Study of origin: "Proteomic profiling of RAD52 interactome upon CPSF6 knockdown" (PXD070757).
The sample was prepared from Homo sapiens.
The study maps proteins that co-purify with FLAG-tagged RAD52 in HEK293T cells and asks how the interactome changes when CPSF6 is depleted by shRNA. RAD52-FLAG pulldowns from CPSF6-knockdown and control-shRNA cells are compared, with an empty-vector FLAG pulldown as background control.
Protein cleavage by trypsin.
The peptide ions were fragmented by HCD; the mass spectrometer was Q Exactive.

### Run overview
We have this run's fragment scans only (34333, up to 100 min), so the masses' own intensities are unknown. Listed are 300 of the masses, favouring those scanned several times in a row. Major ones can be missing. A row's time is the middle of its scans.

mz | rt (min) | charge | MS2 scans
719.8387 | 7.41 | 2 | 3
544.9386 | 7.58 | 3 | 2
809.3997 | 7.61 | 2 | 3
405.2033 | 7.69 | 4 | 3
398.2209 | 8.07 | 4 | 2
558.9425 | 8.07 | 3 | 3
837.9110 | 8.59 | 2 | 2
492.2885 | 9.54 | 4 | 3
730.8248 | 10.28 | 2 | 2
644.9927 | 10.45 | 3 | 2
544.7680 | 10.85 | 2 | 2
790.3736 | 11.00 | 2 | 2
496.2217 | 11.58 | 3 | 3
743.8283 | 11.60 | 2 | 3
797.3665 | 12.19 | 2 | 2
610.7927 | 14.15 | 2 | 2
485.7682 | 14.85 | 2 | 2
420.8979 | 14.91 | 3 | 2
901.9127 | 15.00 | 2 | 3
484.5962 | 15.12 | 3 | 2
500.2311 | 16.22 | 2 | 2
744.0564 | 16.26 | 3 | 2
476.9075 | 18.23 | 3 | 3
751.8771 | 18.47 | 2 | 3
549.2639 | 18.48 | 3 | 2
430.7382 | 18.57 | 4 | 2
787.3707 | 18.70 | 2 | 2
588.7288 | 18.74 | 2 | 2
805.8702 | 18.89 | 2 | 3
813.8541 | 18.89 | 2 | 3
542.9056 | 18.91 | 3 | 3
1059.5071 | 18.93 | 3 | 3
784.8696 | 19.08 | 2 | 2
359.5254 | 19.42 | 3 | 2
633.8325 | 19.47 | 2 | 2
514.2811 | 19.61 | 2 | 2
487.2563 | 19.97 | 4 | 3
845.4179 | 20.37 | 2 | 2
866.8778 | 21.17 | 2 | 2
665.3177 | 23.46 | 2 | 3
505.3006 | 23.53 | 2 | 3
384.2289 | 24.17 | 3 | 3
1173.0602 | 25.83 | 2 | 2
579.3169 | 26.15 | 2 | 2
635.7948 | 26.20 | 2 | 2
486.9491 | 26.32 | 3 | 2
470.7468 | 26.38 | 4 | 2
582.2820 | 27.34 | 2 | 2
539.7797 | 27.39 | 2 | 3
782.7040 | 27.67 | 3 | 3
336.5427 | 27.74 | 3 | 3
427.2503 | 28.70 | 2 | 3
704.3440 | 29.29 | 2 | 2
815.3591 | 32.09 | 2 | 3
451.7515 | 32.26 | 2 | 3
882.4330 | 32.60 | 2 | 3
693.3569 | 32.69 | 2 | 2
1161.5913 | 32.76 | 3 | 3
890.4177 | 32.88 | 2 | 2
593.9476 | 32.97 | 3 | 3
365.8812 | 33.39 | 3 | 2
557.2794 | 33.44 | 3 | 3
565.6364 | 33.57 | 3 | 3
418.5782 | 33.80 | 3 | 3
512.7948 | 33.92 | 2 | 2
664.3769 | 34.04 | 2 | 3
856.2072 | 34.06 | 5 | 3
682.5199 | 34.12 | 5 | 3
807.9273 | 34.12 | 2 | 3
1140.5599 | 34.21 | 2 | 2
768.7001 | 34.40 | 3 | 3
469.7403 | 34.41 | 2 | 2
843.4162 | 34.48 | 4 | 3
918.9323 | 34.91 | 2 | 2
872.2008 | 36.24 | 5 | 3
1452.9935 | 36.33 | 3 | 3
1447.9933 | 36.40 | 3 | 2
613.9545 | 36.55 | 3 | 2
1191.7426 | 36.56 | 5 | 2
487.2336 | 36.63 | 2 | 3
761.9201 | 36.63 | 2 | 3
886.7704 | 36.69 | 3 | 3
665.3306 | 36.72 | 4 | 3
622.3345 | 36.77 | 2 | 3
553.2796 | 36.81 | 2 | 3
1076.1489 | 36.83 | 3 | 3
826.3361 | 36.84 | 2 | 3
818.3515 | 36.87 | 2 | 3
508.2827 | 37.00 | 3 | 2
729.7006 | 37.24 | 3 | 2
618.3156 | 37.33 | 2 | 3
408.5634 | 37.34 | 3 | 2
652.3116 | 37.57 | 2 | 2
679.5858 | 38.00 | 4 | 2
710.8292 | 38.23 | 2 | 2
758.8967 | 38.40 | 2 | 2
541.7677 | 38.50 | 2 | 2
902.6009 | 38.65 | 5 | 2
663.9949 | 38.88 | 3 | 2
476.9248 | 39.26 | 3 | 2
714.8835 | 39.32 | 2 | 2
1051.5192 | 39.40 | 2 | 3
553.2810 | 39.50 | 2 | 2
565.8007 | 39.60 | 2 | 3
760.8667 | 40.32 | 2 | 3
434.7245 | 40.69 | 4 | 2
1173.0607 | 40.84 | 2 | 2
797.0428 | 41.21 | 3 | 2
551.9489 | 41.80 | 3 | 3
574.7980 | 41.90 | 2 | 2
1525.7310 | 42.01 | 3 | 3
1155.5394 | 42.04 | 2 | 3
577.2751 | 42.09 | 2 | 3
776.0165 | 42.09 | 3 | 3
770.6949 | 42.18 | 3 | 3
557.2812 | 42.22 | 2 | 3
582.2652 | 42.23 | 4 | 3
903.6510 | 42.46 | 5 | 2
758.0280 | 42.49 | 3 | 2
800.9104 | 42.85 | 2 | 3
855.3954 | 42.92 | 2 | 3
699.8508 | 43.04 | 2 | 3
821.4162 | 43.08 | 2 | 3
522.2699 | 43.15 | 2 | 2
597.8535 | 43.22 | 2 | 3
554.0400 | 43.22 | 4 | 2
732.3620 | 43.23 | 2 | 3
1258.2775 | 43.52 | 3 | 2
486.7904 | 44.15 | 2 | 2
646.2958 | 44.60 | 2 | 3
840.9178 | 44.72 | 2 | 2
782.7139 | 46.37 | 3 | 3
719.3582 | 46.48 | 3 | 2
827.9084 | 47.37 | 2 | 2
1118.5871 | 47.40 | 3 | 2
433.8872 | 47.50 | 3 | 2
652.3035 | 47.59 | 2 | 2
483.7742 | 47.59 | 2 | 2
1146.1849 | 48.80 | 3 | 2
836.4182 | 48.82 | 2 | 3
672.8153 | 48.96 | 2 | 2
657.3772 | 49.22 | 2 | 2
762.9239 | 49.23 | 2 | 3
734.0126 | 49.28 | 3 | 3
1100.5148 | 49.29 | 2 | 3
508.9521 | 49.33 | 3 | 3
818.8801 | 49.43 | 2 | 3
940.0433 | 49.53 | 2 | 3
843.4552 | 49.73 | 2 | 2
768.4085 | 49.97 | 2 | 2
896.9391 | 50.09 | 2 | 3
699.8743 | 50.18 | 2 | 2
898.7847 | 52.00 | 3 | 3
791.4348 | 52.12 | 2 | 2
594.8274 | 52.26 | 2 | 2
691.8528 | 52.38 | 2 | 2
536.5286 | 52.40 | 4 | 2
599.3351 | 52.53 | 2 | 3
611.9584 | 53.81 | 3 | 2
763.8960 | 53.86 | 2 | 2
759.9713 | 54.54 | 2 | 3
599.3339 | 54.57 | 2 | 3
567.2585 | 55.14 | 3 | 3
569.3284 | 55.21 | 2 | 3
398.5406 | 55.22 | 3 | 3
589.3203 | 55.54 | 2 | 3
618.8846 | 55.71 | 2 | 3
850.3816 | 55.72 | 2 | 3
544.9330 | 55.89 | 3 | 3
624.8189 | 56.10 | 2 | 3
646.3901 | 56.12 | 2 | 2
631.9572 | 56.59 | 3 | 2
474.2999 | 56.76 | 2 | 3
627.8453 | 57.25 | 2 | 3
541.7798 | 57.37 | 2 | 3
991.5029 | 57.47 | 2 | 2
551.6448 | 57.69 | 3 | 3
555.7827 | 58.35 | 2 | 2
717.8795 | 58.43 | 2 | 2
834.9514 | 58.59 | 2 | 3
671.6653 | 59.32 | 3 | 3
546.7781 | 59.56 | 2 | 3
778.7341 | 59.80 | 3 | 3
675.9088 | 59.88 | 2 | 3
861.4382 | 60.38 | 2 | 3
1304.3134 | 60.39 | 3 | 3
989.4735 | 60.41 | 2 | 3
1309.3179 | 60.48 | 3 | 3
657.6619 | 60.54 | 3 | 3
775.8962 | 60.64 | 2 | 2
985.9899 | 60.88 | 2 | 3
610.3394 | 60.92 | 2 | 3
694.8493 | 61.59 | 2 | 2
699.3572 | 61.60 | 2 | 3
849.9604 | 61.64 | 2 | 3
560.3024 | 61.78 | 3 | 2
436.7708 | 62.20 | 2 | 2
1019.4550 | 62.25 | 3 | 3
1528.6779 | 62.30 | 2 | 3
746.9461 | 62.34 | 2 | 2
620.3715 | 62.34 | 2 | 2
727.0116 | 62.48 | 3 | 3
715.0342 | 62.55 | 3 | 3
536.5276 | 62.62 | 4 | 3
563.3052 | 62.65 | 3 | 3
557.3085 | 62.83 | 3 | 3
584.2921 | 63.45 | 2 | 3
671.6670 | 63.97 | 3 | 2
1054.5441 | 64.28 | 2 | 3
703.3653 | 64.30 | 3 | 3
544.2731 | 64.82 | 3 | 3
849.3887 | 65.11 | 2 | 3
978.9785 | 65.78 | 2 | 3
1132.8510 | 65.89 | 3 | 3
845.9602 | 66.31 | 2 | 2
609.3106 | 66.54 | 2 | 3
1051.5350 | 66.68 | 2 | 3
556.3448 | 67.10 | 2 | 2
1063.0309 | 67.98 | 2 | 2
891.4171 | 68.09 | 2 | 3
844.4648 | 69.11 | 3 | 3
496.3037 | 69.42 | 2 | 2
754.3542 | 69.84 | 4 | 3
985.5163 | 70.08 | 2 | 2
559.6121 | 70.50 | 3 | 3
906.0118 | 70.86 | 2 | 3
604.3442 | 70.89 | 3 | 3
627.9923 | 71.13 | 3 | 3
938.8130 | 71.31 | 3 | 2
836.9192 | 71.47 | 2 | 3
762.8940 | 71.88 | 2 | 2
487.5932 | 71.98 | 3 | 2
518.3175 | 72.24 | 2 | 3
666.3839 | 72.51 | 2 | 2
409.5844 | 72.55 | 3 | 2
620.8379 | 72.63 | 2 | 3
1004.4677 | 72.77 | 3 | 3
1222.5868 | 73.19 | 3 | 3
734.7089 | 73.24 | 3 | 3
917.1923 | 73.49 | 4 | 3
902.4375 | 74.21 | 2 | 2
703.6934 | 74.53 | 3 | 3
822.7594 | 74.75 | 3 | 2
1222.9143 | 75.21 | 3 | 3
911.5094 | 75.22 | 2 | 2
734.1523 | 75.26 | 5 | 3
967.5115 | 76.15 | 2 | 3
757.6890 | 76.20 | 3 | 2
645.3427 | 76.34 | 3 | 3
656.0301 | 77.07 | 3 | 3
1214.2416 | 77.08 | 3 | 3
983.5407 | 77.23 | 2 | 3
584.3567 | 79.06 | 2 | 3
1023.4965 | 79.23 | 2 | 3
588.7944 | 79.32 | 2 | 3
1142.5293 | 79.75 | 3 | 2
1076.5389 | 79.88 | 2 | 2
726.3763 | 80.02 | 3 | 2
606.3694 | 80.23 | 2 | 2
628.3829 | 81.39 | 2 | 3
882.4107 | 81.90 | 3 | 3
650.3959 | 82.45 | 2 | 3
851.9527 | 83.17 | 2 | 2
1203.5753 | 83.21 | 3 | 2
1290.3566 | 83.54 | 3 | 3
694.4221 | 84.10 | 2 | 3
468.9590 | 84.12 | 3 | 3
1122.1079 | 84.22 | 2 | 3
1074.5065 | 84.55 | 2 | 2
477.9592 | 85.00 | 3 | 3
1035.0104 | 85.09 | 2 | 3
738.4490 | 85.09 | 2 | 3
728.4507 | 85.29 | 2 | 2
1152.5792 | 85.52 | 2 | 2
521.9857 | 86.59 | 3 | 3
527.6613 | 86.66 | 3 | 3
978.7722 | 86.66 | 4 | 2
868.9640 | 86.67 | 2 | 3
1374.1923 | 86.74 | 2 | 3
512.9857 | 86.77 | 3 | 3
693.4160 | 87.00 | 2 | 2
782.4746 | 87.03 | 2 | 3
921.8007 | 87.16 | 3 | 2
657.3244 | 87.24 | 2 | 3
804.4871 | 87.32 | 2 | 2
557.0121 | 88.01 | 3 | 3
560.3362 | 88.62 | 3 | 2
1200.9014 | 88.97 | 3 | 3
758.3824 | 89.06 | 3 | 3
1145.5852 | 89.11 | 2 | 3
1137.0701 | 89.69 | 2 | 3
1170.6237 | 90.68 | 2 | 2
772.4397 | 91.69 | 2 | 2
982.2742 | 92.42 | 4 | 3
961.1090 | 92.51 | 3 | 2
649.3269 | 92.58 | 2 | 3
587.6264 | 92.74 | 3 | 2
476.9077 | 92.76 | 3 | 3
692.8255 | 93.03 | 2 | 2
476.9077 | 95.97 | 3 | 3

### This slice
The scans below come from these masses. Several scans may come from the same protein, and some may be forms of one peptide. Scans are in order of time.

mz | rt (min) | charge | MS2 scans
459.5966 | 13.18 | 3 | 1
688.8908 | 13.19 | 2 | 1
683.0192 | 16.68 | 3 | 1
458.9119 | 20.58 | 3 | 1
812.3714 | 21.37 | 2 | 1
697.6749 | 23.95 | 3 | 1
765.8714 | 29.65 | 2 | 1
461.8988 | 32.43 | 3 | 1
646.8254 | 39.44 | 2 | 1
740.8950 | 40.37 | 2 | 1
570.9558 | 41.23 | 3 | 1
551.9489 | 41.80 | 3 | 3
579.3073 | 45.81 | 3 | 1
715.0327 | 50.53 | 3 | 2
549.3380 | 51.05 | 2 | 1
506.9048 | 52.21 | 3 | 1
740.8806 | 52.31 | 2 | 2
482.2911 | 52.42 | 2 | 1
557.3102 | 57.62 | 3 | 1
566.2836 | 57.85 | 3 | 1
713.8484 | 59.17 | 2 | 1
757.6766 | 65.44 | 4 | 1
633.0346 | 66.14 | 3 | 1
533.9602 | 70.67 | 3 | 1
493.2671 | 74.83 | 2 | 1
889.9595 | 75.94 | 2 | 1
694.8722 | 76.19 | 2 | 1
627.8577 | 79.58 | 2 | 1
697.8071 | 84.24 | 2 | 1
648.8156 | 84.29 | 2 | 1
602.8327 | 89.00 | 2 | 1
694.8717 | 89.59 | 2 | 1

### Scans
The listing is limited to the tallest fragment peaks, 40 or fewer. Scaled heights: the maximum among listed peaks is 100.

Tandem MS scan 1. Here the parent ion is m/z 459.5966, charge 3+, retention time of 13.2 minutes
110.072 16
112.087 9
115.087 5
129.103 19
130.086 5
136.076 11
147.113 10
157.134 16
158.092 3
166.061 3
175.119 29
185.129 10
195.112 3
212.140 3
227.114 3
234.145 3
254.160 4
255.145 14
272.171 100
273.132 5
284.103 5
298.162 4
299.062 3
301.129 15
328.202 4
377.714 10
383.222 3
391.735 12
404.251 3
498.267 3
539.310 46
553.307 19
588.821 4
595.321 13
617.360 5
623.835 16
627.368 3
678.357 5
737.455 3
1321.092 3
Best candidate: LASRPTRPPEPR (probable)
Explained peaks:
175.119 → y1
272.171 → y2
498.267 → y4
595.321 → y5
298.162 → y5++
185.129 → b2
391.735 → b7++
553.307 → b10++
158.092 → y1-NH3
254.160 → y2-H2O
255.145 → y2-NH3
623.835 → y11-NH3++
383.222 → b7-NH3++
157.134 → a2
195.112 → internal PP
678.357 → internal PTRPPE
112.087 → immonium R-NH3

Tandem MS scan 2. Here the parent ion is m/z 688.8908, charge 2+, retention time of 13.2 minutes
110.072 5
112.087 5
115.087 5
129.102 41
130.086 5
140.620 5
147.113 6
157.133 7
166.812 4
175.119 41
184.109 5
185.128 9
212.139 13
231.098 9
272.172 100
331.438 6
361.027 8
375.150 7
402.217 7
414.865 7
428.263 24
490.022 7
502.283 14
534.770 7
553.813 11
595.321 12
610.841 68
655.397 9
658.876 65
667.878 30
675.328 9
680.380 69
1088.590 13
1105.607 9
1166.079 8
Same neutral mass as scan 1, at another charge and at about the same time. The peaks in common include that scan's b2, y1, y2 and y5.
Best candidate: LASRPTRPPEPR (probable)
Explained peaks:
175.119 → y1
272.172 → y2
595.321 → y5
185.128 → b2
428.263 → b4
1105.607 → b10
1088.590 → b10-NH3
157.133 → a2
680.380 → parent-NH3++
112.087 → immonium R-NH3

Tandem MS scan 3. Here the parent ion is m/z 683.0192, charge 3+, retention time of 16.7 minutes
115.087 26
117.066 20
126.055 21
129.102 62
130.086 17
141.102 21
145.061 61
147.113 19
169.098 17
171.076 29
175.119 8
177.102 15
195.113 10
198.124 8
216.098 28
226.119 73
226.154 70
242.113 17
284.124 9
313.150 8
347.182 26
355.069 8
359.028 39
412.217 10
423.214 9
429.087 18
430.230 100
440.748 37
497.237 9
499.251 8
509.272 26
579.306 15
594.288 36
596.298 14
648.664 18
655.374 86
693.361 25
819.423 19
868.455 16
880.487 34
Best candidate: SGAPPPSGSAVSTAPQPKPADK (probable)
Explained peaks:
147.113 → y1
430.230 → y4
655.374 → y6
880.487 → y8
440.748 → y8++
819.423 → y17++
145.061 → b2
216.098 → b3
313.150 → b4
594.288 → b7
129.102 → y1-H2O
130.086 → y1-NH3
412.217 → y4-H2O
117.066 → a2
141.102 → internal AP-CO
169.098 → internal AP
195.113 → internal PP
198.124 → internal PQ-CO
226.119 → internal PQ
226.154 → internal PK
242.113 → internal PSG
284.124 → internal PAD
497.237 → internal PPSGSA
499.251 → internal PSGSAV
509.272 → internal PKPAD

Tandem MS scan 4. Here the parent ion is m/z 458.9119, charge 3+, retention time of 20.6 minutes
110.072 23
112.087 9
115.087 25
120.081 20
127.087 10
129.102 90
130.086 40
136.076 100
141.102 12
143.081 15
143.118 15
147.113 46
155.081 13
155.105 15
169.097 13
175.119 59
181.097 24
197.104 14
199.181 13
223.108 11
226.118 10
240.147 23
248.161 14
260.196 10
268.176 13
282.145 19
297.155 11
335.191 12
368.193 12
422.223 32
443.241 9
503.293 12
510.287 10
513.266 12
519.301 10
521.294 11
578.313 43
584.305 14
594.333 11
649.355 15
Best candidate: APTTAAAAAAGVSSTK (secure)
Explained peaks:
147.113 → y1
248.161 → y2
335.191 → y3
422.223 → y4
521.294 → y5
578.313 → y6
649.355 → y7
169.097 → b2
513.266 → b6
584.305 → b7
129.102 → y1-H2O
130.086 → y1-NH3
141.102 → a2

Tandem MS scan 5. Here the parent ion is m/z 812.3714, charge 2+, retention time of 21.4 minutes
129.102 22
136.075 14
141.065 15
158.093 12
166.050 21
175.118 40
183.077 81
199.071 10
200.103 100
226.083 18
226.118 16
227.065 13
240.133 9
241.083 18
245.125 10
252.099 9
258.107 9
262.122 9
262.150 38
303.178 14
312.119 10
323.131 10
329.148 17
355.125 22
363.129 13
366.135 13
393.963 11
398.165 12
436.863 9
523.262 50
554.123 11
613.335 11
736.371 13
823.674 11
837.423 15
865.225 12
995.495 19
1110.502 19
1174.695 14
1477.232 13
Best candidate: AQENADASTNVNFSR (secure)
Explained peaks:
175.118 → y1
262.150 → y2
523.262 → y4
736.371 → y6
837.423 → y7
995.495 → y9
1110.502 → y10
200.103 → b2
329.148 → b3
158.093 → y1-NH3
245.125 → y2-NH3
183.077 → b2-NH3
312.119 → b3-NH3
258.107 → internal QE

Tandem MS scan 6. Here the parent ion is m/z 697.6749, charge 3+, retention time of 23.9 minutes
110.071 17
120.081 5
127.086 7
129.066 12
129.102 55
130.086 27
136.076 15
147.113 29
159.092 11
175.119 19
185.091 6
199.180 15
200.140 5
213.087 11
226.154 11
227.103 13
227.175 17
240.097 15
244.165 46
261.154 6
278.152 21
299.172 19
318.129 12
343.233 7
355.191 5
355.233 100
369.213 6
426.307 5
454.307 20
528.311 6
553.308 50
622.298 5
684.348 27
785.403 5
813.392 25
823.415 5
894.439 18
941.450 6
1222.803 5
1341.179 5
Best candidate: (cam)-RPLEMEQQQAYRPEMK (favoured)
Explained peaks:
147.113 → y1
278.152 → y2
823.415 → y6
553.308 → b4
684.348 → b5
813.392 → b6
941.450 → b7
129.102 → y1-H2O
130.086 → y1-NH3
136.076 → immonium Y

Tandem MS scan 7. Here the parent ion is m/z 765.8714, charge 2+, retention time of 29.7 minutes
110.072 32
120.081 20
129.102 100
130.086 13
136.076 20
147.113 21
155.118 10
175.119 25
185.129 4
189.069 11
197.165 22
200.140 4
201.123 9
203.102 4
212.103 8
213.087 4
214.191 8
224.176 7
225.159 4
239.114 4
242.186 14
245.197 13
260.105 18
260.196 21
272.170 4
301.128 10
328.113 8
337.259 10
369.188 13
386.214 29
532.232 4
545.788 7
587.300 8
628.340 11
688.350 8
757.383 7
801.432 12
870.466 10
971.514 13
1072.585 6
Best candidate: MGAYHTIELEPNR (secure)
Explained peaks:
175.119 → y1
386.214 → y3
628.340 → y5
757.383 → y6
870.466 → y7
971.514 → y8
189.069 → b2
260.105 → b3
369.188 → y3-NH3
545.788 → y9-H2O++
110.072 → immonium H
136.076 → immonium Y

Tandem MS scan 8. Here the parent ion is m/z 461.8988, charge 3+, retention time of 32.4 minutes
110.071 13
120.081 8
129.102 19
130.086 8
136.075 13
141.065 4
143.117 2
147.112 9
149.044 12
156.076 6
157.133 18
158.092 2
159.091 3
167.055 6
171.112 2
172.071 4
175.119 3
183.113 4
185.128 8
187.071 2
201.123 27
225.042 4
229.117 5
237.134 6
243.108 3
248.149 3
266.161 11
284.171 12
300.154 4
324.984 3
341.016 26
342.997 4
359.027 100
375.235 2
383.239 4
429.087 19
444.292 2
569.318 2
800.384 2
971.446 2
Best candidate: IADLGNAC(cam)WVHK (secure)
Explained peaks:
147.112 → y1
284.171 → y2
383.239 → y3
569.318 → y4
800.384 → y6
971.446 → y8
185.128 → b2
300.154 → b3
129.102 → y1-H2O
130.086 → y1-NH3
266.161 → y2-H2O
157.133 → a2
243.108 → internal GNA
110.071 → immonium H
159.091 → immonium W

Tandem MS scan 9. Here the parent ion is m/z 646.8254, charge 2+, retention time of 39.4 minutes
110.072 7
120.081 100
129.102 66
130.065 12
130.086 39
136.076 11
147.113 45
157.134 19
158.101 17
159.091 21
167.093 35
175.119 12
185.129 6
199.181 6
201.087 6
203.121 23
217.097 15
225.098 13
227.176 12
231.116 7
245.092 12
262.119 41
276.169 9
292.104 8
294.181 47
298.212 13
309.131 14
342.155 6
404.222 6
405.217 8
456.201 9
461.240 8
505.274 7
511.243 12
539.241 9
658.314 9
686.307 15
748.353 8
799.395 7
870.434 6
Best candidate: MVNH(cam)FIAEFK (uncertain); alternatively (cam)-MVNHFIAEFK (outside chance)
The site of the modification is ambiguous.
Explained peaks (top candidate):
147.113 → y1
294.181 → y2
231.116 → b2
539.241 → b4
686.307 → b5
799.395 → b6
870.434 → b7
129.102 → y1-H2O
130.086 → y1-NH3
276.169 → y2-H2O
405.217 → y3-H2O
203.121 → a2
511.243 → a4
658.314 → a5
157.134 → internal IA-CO
185.129 → internal IA
201.087 → internal AE
309.131 → internal NH(cam)
342.155 → internal H(cam)F
456.201 → internal NH(cam)F
461.240 → internal FIAE
110.072 → immonium H
120.081 → immonium F

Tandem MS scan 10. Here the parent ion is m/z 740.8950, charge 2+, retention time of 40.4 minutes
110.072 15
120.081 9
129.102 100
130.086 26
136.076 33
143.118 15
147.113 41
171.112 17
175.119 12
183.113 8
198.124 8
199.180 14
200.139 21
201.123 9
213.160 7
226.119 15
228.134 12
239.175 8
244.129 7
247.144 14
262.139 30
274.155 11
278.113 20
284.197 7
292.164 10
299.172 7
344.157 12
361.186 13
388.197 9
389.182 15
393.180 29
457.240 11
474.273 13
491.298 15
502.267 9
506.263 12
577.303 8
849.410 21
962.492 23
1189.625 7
Best candidate: KYNILGTNAIMDK (secure)
Explained peaks:
147.113 → y1
262.139 → y2
393.180 → y3
506.263 → y4
577.303 → y5
849.410 → y8
962.492 → y9
1189.625 → y11
292.164 → b2
129.102 → y1-H2O
130.086 → y1-NH3
244.129 → y2-H2O
274.155 → b2-H2O
388.197 → b3-H2O
389.182 → b3-NH3
502.267 → b4-NH3
143.118 → internal LG-CO
171.112 → internal LG
200.139 → internal NI-CO
228.134 → internal NI
278.113 → internal YN
284.197 → internal ILG
299.172 → internal NAI
344.157 → internal GTNA
136.076 → immonium Y

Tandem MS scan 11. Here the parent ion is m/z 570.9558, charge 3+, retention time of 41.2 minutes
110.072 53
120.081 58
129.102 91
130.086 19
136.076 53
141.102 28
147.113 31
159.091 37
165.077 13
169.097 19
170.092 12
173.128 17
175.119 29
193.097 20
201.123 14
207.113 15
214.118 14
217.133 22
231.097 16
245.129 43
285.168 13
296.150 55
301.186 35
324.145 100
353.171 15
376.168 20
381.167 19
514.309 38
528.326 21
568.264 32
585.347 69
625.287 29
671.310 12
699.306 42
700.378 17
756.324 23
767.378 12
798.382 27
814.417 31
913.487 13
Best candidate: not identified

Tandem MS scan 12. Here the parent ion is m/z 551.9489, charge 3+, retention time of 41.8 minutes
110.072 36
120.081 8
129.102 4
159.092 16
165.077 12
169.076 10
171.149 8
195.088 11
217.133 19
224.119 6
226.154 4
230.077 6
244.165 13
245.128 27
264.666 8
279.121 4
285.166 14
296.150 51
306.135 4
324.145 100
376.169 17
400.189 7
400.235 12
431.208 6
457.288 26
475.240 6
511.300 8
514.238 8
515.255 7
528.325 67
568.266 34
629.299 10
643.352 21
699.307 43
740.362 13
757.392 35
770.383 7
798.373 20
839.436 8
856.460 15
Best candidate: HWPFMVVNDAGRPK (secure)
Explained peaks:
244.165 → y2
457.288 → y4
528.325 → y5
264.666 → y5++
643.352 → y6
757.392 → y7
856.460 → y8
324.145 → b2
568.266 → b4
699.307 → b5
798.373 → b6
129.102 → y1-H2O
226.154 → y2-H2O
511.300 → y5-NH3
740.362 → y7-NH3
839.436 → y8-NH3
306.135 → b2-H2O
296.150 → a2
770.383 → a6
217.133 → internal PF-CO
230.077 → internal ND
245.128 → internal PF
285.166 → internal AGR
376.169 → internal PFM
431.208 → internal WPF
475.240 → internal PFMV
110.072 → immonium H
120.081 → immonium F
159.092 → immonium W

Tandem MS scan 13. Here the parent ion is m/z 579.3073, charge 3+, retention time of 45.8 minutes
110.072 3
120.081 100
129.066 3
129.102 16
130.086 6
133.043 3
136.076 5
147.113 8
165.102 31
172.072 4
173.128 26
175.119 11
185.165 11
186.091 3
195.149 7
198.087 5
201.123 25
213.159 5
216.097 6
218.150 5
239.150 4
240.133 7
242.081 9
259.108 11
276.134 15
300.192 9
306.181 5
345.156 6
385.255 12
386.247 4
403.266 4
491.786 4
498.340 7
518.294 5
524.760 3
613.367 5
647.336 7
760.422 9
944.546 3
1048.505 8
Best candidate: FQSIVIGC(cam)ALEDQKK (secure)
Explained peaks:
147.113 → y1
403.266 → y3
518.294 → y4
647.336 → y5
760.422 → y6
1048.505 → y9
524.760 → y9++
276.134 → b2
129.102 → y1-H2O
130.086 → y1-NH3
385.255 → y3-H2O
259.108 → b2-NH3
345.156 → b3-H2O
173.128 → internal SI-CO
185.165 → internal IV-CO
198.087 → internal QS-H2O
201.123 → internal SI
213.159 → internal IV
216.097 → internal QS
300.192 → internal SIV
120.081 → immonium F
133.043 → immonium C(cam)

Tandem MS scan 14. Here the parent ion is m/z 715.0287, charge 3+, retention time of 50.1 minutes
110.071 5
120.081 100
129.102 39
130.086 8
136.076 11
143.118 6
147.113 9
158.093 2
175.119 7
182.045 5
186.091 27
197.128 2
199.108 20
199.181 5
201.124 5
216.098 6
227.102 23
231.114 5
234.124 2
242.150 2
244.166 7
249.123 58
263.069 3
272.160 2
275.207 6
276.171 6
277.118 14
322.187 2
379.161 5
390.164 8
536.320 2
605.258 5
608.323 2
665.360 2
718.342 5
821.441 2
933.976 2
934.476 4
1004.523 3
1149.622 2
Best candidate: FEPEYSQIKQEVENFKK (probable)
Explained peaks:
147.113 → y1
275.207 → y2
536.320 → y4
665.360 → y5
1149.622 → y9
933.976 → y15++
277.118 → b2
129.102 → y1-H2O
130.086 → y1-NH3
249.123 → a2
199.108 → internal EP-CO
216.098 → internal SQ
227.102 → internal EP
242.150 → internal QI
276.171 → internal FK
379.161 → internal YSQ
390.164 → internal PEY
605.258 → internal PEYSQ
718.342 → internal PEYSQI
120.081 → immonium F
136.076 → immonium Y
934.476 → y15++ isotope

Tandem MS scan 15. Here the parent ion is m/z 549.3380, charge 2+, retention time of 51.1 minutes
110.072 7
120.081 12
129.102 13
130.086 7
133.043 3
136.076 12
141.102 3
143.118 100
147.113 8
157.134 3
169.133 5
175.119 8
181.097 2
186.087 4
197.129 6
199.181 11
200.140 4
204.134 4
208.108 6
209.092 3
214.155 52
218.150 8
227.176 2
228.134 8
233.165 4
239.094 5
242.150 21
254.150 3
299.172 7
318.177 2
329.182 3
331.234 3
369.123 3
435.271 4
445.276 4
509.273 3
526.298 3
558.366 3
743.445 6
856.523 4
Best candidate: (cam)-LALGQINIAK (favoured)
Explained peaks:
147.113 → y1
218.150 → y2
331.234 → y3
445.276 → y4
558.366 → y5
743.445 → y7
856.523 → y8
242.150 → b2
129.102 → y1-H2O
130.086 → y1-NH3
200.140 → y2-H2O
143.118 → a1
214.155 → a2
186.087 → internal GQ
228.134 → internal IN
299.172 → internal LGQ

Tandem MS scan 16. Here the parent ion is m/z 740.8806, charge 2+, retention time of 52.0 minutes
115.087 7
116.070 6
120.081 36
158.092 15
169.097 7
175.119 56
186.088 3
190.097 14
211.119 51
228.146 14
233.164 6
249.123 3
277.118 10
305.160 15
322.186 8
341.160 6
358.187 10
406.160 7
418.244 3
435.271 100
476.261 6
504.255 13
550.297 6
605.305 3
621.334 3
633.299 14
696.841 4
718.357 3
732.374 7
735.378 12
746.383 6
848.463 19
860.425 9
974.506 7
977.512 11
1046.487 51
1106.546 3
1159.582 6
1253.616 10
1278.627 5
Best candidate: ARFEELNADLFR (secure)
Explained peaks:
175.119 → y1
322.186 → y2
435.271 → y3
550.297 → y4
621.334 → y5
735.378 → y6
848.463 → y7
977.512 → y8
1106.546 → y9
1253.616 → y10
228.146 → b2
504.255 → b4
633.299 → b5
746.383 → b6
860.425 → b7
1046.487 → b9
1159.582 → b10
158.092 → y1-NH3
305.160 → y2-NH3
418.244 → y3-NH3
718.357 → y6-NH3
211.119 → b2-NH3
358.187 → b3-NH3
476.261 → a4
605.305 → a5
732.374 → parent-NH3++
186.088 → internal NA
249.123 → internal FE-CO
277.118 → internal FE
406.160 → internal FEE
120.081 → immonium F

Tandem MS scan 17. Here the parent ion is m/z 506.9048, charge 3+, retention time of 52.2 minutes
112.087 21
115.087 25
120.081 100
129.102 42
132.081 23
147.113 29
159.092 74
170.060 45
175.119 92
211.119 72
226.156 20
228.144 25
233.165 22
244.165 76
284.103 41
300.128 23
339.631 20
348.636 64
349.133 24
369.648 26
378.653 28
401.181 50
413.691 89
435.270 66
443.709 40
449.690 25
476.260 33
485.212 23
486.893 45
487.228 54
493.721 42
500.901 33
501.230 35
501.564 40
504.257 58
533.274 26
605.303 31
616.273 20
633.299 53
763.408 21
Best candidate: unassigned

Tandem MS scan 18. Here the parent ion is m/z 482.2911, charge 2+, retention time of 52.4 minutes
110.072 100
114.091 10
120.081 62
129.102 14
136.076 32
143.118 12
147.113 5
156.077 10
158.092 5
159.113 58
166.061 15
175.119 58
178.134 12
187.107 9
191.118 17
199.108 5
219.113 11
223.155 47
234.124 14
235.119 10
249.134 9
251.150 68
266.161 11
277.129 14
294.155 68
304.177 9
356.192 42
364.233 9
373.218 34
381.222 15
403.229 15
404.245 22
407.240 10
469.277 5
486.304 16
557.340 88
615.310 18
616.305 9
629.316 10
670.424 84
Best candidate: (carb)-LHLAIPTR (probable)
Explained peaks:
175.119 → y1
373.218 → y3
486.304 → y4
557.340 → y5
670.424 → y6
404.245 → y7++
294.155 → b2
407.240 → b3
158.092 → y1-NH3
356.192 → y3-NH3
469.277 → y4-NH3
129.102 → a1
266.161 → a2
199.108 → internal PT
223.155 → internal HL-CO
251.150 → internal HL
110.072 → immonium H

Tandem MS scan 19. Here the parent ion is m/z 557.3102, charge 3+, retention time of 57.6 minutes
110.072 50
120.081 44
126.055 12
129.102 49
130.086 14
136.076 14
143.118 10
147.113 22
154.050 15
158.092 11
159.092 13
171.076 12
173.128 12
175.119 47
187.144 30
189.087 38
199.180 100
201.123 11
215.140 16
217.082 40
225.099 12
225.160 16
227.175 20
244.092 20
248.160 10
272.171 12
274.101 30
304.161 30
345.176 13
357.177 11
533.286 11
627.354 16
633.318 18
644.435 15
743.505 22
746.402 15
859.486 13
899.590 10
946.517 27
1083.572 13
Best candidate: LLSSSVHSLLSLEER (secure)
Explained peaks:
175.119 → y1
304.161 → y2
633.318 → y5
746.402 → y6
859.486 → y7
946.517 → y8
1083.572 → y9
227.175 → b2
158.092 → y1-NH3
533.286 → y9-H2O++
199.180 → a2
110.072 → immonium H

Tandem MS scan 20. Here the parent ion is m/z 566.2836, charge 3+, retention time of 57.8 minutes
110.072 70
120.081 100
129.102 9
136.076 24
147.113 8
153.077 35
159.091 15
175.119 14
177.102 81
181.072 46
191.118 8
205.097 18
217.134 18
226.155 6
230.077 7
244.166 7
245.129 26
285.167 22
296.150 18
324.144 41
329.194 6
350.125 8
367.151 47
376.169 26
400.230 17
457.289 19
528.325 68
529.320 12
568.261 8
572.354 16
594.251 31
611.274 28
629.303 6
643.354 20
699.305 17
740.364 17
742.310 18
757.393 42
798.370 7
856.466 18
Relative to scan 12, the neutral mass is about 43.00 Da heavier. Recurring here: scan 12's y2, y4, y5, y6, y7 and y8. Moved by the same mass: that scan's b2 to 367.151, b4 to 611.274, b5 to 742.310.
Best candidate: (carb)-HWPFMVVNDAGRPK (probable)
Explained peaks:
147.113 → y1
244.166 → y2
457.289 → y4
528.325 → y5
643.354 → y6
757.393 → y7
856.466 → y8
181.072 → b1
367.151 → b2
611.274 → b4
742.310 → b5
129.102 → y1-H2O
226.155 → y2-H2O
740.364 → y7-NH3
153.077 → a1
217.134 → internal PF-CO
230.077 → internal ND
245.129 → internal PF
285.167 → internal AGR
376.169 → internal PFM
110.072 → immonium H
120.081 → immonium F
159.091 → immonium W

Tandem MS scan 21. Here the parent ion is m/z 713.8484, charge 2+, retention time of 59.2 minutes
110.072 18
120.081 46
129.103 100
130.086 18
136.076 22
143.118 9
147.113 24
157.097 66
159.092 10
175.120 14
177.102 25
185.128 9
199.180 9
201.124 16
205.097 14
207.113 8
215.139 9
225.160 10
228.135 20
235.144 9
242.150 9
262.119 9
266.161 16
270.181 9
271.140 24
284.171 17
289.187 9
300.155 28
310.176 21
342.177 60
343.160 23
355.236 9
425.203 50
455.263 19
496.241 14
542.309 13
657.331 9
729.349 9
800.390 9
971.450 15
Compared with scan 8, this peptide measures about 43.01 Da heavier. Shared peaks include scan 8's y1, y2, y6 and y8. Moved by the same mass: scan 8's b2 to 228.135, b3 to 343.160.
Best candidate: (carb)-IADLGNAC(cam)WVHK (probable)
Explained peaks:
147.113 → y1
284.171 → y2
729.349 → y5
800.390 → y6
971.450 → y8
157.097 → b1
228.135 → b2
343.160 → b3
130.086 → y1-NH3
266.161 → y2-H2O
129.103 → a1
300.155 → internal ADL
110.072 → immonium H
159.092 → immonium W

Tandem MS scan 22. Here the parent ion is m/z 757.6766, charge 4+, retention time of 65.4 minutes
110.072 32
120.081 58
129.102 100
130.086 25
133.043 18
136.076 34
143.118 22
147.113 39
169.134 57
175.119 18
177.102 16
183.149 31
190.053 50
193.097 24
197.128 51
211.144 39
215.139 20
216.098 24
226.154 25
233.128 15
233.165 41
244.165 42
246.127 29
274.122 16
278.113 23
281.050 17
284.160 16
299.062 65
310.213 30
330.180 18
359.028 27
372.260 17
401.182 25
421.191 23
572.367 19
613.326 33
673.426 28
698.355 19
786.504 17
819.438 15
Best candidate: LPVISQNIHAPIANESASSQALITSIKPK (probable)
Explained peaks:
147.113 → y1
244.165 → y2
372.260 → y3
673.426 → y6
786.504 → y7
211.144 → b2
310.213 → b3
129.102 → y1-H2O
130.086 → y1-NH3
226.154 → y2-H2O
183.149 → a2
110.072 → immonium H

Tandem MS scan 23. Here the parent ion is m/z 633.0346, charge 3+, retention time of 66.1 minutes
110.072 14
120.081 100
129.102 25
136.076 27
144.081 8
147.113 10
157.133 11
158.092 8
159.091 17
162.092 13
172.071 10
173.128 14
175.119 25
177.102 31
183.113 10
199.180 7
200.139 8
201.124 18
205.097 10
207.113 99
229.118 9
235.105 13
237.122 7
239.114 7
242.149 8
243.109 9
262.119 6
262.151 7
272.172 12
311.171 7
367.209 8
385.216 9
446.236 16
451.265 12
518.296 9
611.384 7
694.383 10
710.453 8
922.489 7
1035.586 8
Best candidate: KIIQQVLQGLDYLHTK (probable)
Explained peaks:
147.113 → y1
385.216 → y3
611.384 → b5
710.453 → b6
129.102 → y1-H2O
367.209 → y3-H2O
110.072 → immonium H
136.076 → immonium Y

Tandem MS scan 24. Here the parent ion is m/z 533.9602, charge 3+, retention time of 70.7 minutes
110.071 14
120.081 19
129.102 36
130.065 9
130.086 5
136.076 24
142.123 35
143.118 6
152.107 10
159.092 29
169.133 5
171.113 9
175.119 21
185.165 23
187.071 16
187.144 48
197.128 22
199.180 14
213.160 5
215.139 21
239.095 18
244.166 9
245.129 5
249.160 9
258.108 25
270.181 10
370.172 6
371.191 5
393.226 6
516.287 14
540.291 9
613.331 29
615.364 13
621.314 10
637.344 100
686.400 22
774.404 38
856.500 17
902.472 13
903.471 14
Best candidate: LTLGEALQHPFFAR (secure)
Explained peaks:
175.119 → y1
393.226 → y3
540.291 → y4
637.344 → y5
774.404 → y6
902.472 → y7
215.139 → b2
197.128 → b2-H2O
187.144 → a2
143.118 → internal LG-CO
171.113 → internal LG
187.071 → internal GE
245.129 → internal PF
258.108 → internal GEA
371.191 → internal LGEA
110.071 → immonium H
120.081 → immonium F
903.471 → y7 isotope

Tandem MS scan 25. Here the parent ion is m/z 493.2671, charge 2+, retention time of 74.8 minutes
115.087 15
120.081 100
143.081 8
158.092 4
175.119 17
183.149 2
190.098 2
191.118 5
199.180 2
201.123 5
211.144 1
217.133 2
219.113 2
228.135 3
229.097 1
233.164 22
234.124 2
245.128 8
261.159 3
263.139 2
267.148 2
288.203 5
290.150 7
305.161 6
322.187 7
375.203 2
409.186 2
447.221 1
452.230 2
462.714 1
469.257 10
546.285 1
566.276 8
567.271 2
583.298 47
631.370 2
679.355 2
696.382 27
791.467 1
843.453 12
Best candidate: AAFLNFFR (secure)
Explained peaks:
175.119 → y1
322.187 → y2
469.257 → y3
583.298 → y4
696.382 → y5
843.453 → y6
143.081 → b2
290.150 → b3
158.092 → y1-NH3
305.161 → y2-NH3
452.230 → y3-NH3
566.276 → y4-NH3
679.355 → y5-NH3
115.087 → a2
191.118 → internal AF-CO
219.113 → internal AF
228.135 → internal LN
233.164 → internal FL-CO
261.159 → internal FL
375.203 → internal FLN
409.186 → internal NFF
120.081 → immonium F

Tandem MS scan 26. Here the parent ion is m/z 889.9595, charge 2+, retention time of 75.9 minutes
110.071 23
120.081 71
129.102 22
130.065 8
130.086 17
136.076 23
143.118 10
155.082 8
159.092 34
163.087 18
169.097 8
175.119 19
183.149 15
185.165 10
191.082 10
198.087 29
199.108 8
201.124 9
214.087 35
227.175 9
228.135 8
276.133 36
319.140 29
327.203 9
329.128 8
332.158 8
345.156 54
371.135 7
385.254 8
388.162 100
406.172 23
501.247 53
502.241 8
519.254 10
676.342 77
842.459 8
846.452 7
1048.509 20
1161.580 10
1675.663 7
Best candidate: (carb)-FQSIVIGC(cam)ALEDQKK (uncertain)
Explained peaks:
1048.509 → y9
1161.580 → y10
191.082 → b1
319.140 → b2
406.172 → b3
519.254 → b4
129.102 → y1-H2O
130.086 → y1-NH3
385.254 → y3-H2O
388.162 → b3-H2O
501.247 → b4-H2O
163.087 → a1
201.124 → internal SI
345.156 → internal C(cam)AL
120.081 → immonium F

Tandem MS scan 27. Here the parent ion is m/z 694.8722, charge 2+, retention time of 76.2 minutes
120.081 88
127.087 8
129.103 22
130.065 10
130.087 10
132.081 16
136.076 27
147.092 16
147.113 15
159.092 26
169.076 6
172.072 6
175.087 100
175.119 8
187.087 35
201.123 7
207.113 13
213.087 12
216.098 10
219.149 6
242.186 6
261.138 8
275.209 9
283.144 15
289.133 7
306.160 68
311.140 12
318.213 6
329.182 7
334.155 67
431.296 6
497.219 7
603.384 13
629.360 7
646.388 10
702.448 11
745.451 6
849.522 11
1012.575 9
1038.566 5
Best candidate: FWYFVSQLK(carb)K (favoured); alternatively (carb)-FWYFVSQLKK (outside chance)
The site of the modification is ambiguous.
Explained peaks (top candidate):
147.113 → y1
318.213 → y2
431.296 → y3
646.388 → y5
745.451 → y6
334.155 → b2
497.219 → b3
129.103 → y1-H2O
130.087 → y1-NH3
629.360 → y5-NH3
1038.566 → y8-NH3
306.160 → a2
216.098 → internal SQ
283.144 → internal YF-CO
311.140 → internal YF
329.182 → internal SQL
120.081 → immonium F
136.076 → immonium Y
159.092 → immonium W

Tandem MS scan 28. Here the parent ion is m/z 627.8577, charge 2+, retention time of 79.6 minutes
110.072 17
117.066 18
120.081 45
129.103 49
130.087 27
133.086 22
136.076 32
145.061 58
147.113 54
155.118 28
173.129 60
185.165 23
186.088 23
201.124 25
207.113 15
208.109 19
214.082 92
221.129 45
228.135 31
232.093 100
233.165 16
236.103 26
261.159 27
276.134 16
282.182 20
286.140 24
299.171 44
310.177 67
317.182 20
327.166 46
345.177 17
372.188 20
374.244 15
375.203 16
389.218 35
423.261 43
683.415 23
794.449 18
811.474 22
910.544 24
Best candidate: SGSLVQFLLYK (secure)
Explained peaks:
147.113 → y1
310.177 → y2
423.261 → y3
683.415 → y5
811.474 → y6
910.544 → y7
145.061 → b2
232.093 → b3
345.177 → b4
129.103 → y1-H2O
130.087 → y1-NH3
794.449 → y6-NH3
214.082 → b3-H2O
327.166 → b4-H2O
117.066 → a2
317.182 → a4
173.129 → internal SL-CO
201.124 → internal SL
228.135 → internal VQ
233.165 → internal FL-CO
261.159 → internal FL
276.134 → internal QF
374.244 → internal FLL
375.203 → internal VQF
389.218 → internal QFL
120.081 → immonium F
136.076 → immonium Y

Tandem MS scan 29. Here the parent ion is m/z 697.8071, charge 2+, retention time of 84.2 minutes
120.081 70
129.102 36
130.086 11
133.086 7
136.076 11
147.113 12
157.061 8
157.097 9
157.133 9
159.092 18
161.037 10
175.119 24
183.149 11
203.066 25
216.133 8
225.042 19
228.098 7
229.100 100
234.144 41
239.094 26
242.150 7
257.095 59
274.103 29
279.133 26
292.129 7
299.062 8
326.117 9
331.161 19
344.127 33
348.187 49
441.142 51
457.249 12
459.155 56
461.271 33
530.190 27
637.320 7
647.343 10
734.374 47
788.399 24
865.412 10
Best candidate: C(pyrocam)ISDAMSWLNSK (favoured)
Explained peaks:
147.113 → y1
234.144 → y2
348.187 → y3
461.271 → y4
647.343 → y5
734.374 → y6
257.095 → b2
344.127 → b3
459.155 → b4
530.190 → b5
129.102 → y1-H2O
130.086 → y1-NH3
216.133 → y2-H2O
331.161 → y3-NH3
326.117 → b3-H2O
441.142 → b4-H2O
229.100 → a2
203.066 → internal SD
274.103 → internal SDA
159.092 → immonium W

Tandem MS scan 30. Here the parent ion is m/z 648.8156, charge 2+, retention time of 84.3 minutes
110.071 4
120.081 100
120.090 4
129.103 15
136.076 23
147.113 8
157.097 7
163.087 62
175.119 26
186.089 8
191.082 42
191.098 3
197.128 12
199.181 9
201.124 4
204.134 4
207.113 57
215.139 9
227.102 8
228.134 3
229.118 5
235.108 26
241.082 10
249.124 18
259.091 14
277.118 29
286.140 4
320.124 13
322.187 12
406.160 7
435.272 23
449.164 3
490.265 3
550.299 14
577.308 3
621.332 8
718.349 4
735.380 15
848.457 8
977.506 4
Against scan 16, this peptide measures about 184.13 Da lighter. Recurring here: scan 16's y1, y2, y3, y4, y5, y6, y7 and y8. Shifted by that mass: scan 16's b4 to 320.124 (b2 here), b5 to 449.164 (b3 here).
Best candidate: (carb)-FEELNADLFR (probable)
Explained peaks:
175.119 → y1
322.187 → y2
435.272 → y3
550.299 → y4
621.332 → y5
735.380 → y6
848.457 → y7
977.506 → y8
191.082 → b1
320.124 → b2
449.164 → b3
718.349 → y6-NH3
163.087 → a1
186.089 → internal NA
201.124 → internal DL-CO
228.134 → internal LN
229.118 → internal DL
241.082 → internal EE-H2O
259.091 → internal EE
120.081 → immonium F

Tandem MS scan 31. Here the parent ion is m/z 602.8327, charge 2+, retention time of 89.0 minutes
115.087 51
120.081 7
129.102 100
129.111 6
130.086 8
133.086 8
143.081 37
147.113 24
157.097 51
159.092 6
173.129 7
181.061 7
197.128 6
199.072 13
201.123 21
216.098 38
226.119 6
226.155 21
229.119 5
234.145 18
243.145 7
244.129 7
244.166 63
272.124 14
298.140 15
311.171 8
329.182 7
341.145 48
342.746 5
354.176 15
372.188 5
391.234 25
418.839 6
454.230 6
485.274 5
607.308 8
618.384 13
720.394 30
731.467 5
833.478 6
Best candidate: (carb)-LSQILTDFPK (probable)
Explained peaks:
147.113 → y1
244.166 → y2
391.234 → y3
607.308 → y5
720.394 → y6
833.478 → y7
157.097 → b1
244.129 → b2
372.188 → b3
485.274 → b4
130.086 → y1-NH3
226.155 → y2-H2O
226.119 → b2-H2O
354.176 → b3-H2O
129.102 → a1
216.098 → internal SQ
311.171 → internal SQI-H2O
329.182 → internal SQI
120.081 → immonium F

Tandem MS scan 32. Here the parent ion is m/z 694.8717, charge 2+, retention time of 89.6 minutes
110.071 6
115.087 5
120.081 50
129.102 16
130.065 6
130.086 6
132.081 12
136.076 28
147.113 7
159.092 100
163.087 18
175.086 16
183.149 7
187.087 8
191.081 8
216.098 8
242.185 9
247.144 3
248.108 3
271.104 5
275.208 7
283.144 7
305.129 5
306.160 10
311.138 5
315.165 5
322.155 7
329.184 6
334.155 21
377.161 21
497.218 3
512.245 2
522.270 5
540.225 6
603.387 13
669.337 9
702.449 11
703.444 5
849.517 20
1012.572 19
Best candidate: (carb)-FWYFVSQLKK (probable)
Explained peaks:
147.113 → y1
275.208 → y2
603.387 → y5
702.449 → y6
849.517 → y7
1012.572 → y8
191.081 → b1
377.161 → b2
540.225 → b3
129.102 → y1-H2O
130.086 → y1-NH3
163.087 → a1
216.098 → internal SQ
242.185 → internal LK
247.144 → internal FV
283.144 → internal YF-CO
311.138 → internal YF
315.165 → internal VSQ
329.184 → internal SQL
497.218 → internal WYF
120.081 → immonium F
136.076 → immonium Y
159.092 → immonium W

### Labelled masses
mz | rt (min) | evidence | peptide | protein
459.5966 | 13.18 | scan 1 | LASRPTRPPEPR | LARP1
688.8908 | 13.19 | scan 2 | LASRPTRPPEPR | LARP1
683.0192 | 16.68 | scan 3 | SGAPPPSGSAVSTAPQPKPADK | SRPK1
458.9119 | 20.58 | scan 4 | APTTAAAAAAGVSSTK | MAGEB2
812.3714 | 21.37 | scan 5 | AQENADASTNVNFSR | TRO
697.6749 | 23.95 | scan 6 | (cam)-RPLEMEQQQAYRPEMK (uncertain) | HNRNPUL1, if the peptide is right
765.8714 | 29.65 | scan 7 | MGAYHTIELEPNR | PELO
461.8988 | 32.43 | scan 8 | IADLGNAC(cam)WVHK | SRPK1 (or a close relative)
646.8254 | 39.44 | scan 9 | MVNH(cam)FIAEFK (uncertain) | HSPA8, if the peptide is right
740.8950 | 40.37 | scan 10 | KYNILGTNAIMDK | HNRNPUL1
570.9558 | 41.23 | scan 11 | unknown | -
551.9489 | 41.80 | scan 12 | HWPFMVVNDAGRPK | HSPA8
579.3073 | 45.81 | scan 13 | FQSIVIGC(cam)ALEDQKK | BAG2
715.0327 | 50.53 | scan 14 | FEPEYSQIKQEVENFKK | LARP1
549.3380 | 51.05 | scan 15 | (cam)-LALGQINIAK (uncertain) | GTPBP4, if the peptide is right
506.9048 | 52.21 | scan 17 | unknown | -
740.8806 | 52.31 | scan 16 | ARFEELNADLFR | HSPA8 (or a close relative)
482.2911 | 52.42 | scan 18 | (carb)-LHLAIPTR | GTPBP4
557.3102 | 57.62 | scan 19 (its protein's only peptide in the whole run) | LLSSSVHSLLSLEER | ZCCHC14 (rests on one peptide)
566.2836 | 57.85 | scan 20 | (carb)-HWPFMVVNDAGRPK | HSPA8
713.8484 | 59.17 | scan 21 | (carb)-IADLGNAC(cam)WVHK | SRPK1 (or a close relative)
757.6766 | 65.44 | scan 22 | LPVISQNIHAPIANESASSQALITSIKPK | TRO
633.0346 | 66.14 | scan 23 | KIIQQVLQGLDYLHTK | SRPK1
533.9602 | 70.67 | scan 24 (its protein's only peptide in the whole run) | LTLGEALQHPFFAR | CLK2 (rests on one peptide)
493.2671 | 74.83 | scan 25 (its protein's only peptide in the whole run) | AAFLNFFR | AARS2 (rests on one peptide)
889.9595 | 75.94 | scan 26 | (carb)-FQSIVIGC(cam)ALEDQKK (only a guess) | BAG2, if the peptide is right
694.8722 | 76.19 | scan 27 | FWYFVSQLK(carb)K (site uncertain) | RPL18A
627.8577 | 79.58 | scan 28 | SGSLVQFLLYK | MAGEB2
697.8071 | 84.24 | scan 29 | C(pyrocam)ISDAMSWLNSK (uncertain) | HSPA4L, if the peptide is right
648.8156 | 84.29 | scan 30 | (carb)-FEELNADLFR | HSPA8 (or a close relative)
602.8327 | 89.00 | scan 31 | (carb)-LSQILTDFPK | GTPBP4
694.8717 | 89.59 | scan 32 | (carb)-FWYFVSQLKK | RPL18A

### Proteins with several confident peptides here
- Scans 1, 2 and 14: 2 peptides of La-related protein 1 (LARP1, Q6PKG0). These scans cover residues 268-279 and 695-711 of its 1096 residues.
- Scans 3, 8, 21 and 23: 3 peptides of SRSF protein kinase 1 (SRPK1, Q96SB4). These scans cover residues 191-206, 241-262 and 495-506 of its 655 residues. 1 of the peptides could also come from a close relative.
- Scans 4 and 28: 2 peptides of Melanoma-associated antigen B2 (MAGEB2, O15479). These scans cover residues 65-80 and 115-125 of its 319 residues.
- Scans 5 and 22: 2 peptides of Trophinin (TRO, Q12816). These scans cover residues 175-203 and 711-725 of its 1431 residues.
- Scans 12, 16, 20 and 30: 3 peptides of Heat shock cognate 71 kDa protein (HSPA8, P11142). These scans cover residues 89-102 and 300-311 of its 646 residues. 2 of the peptides could also come from a close relative. Scan 9 may belong here too.
- Scans 18 and 31: 2 peptides of GTP-binding protein 4 (GTPBP4, Q9BZE4). These scans cover residues 62-71 and 360-367 of its 634 residues. Scan 15 may belong here too.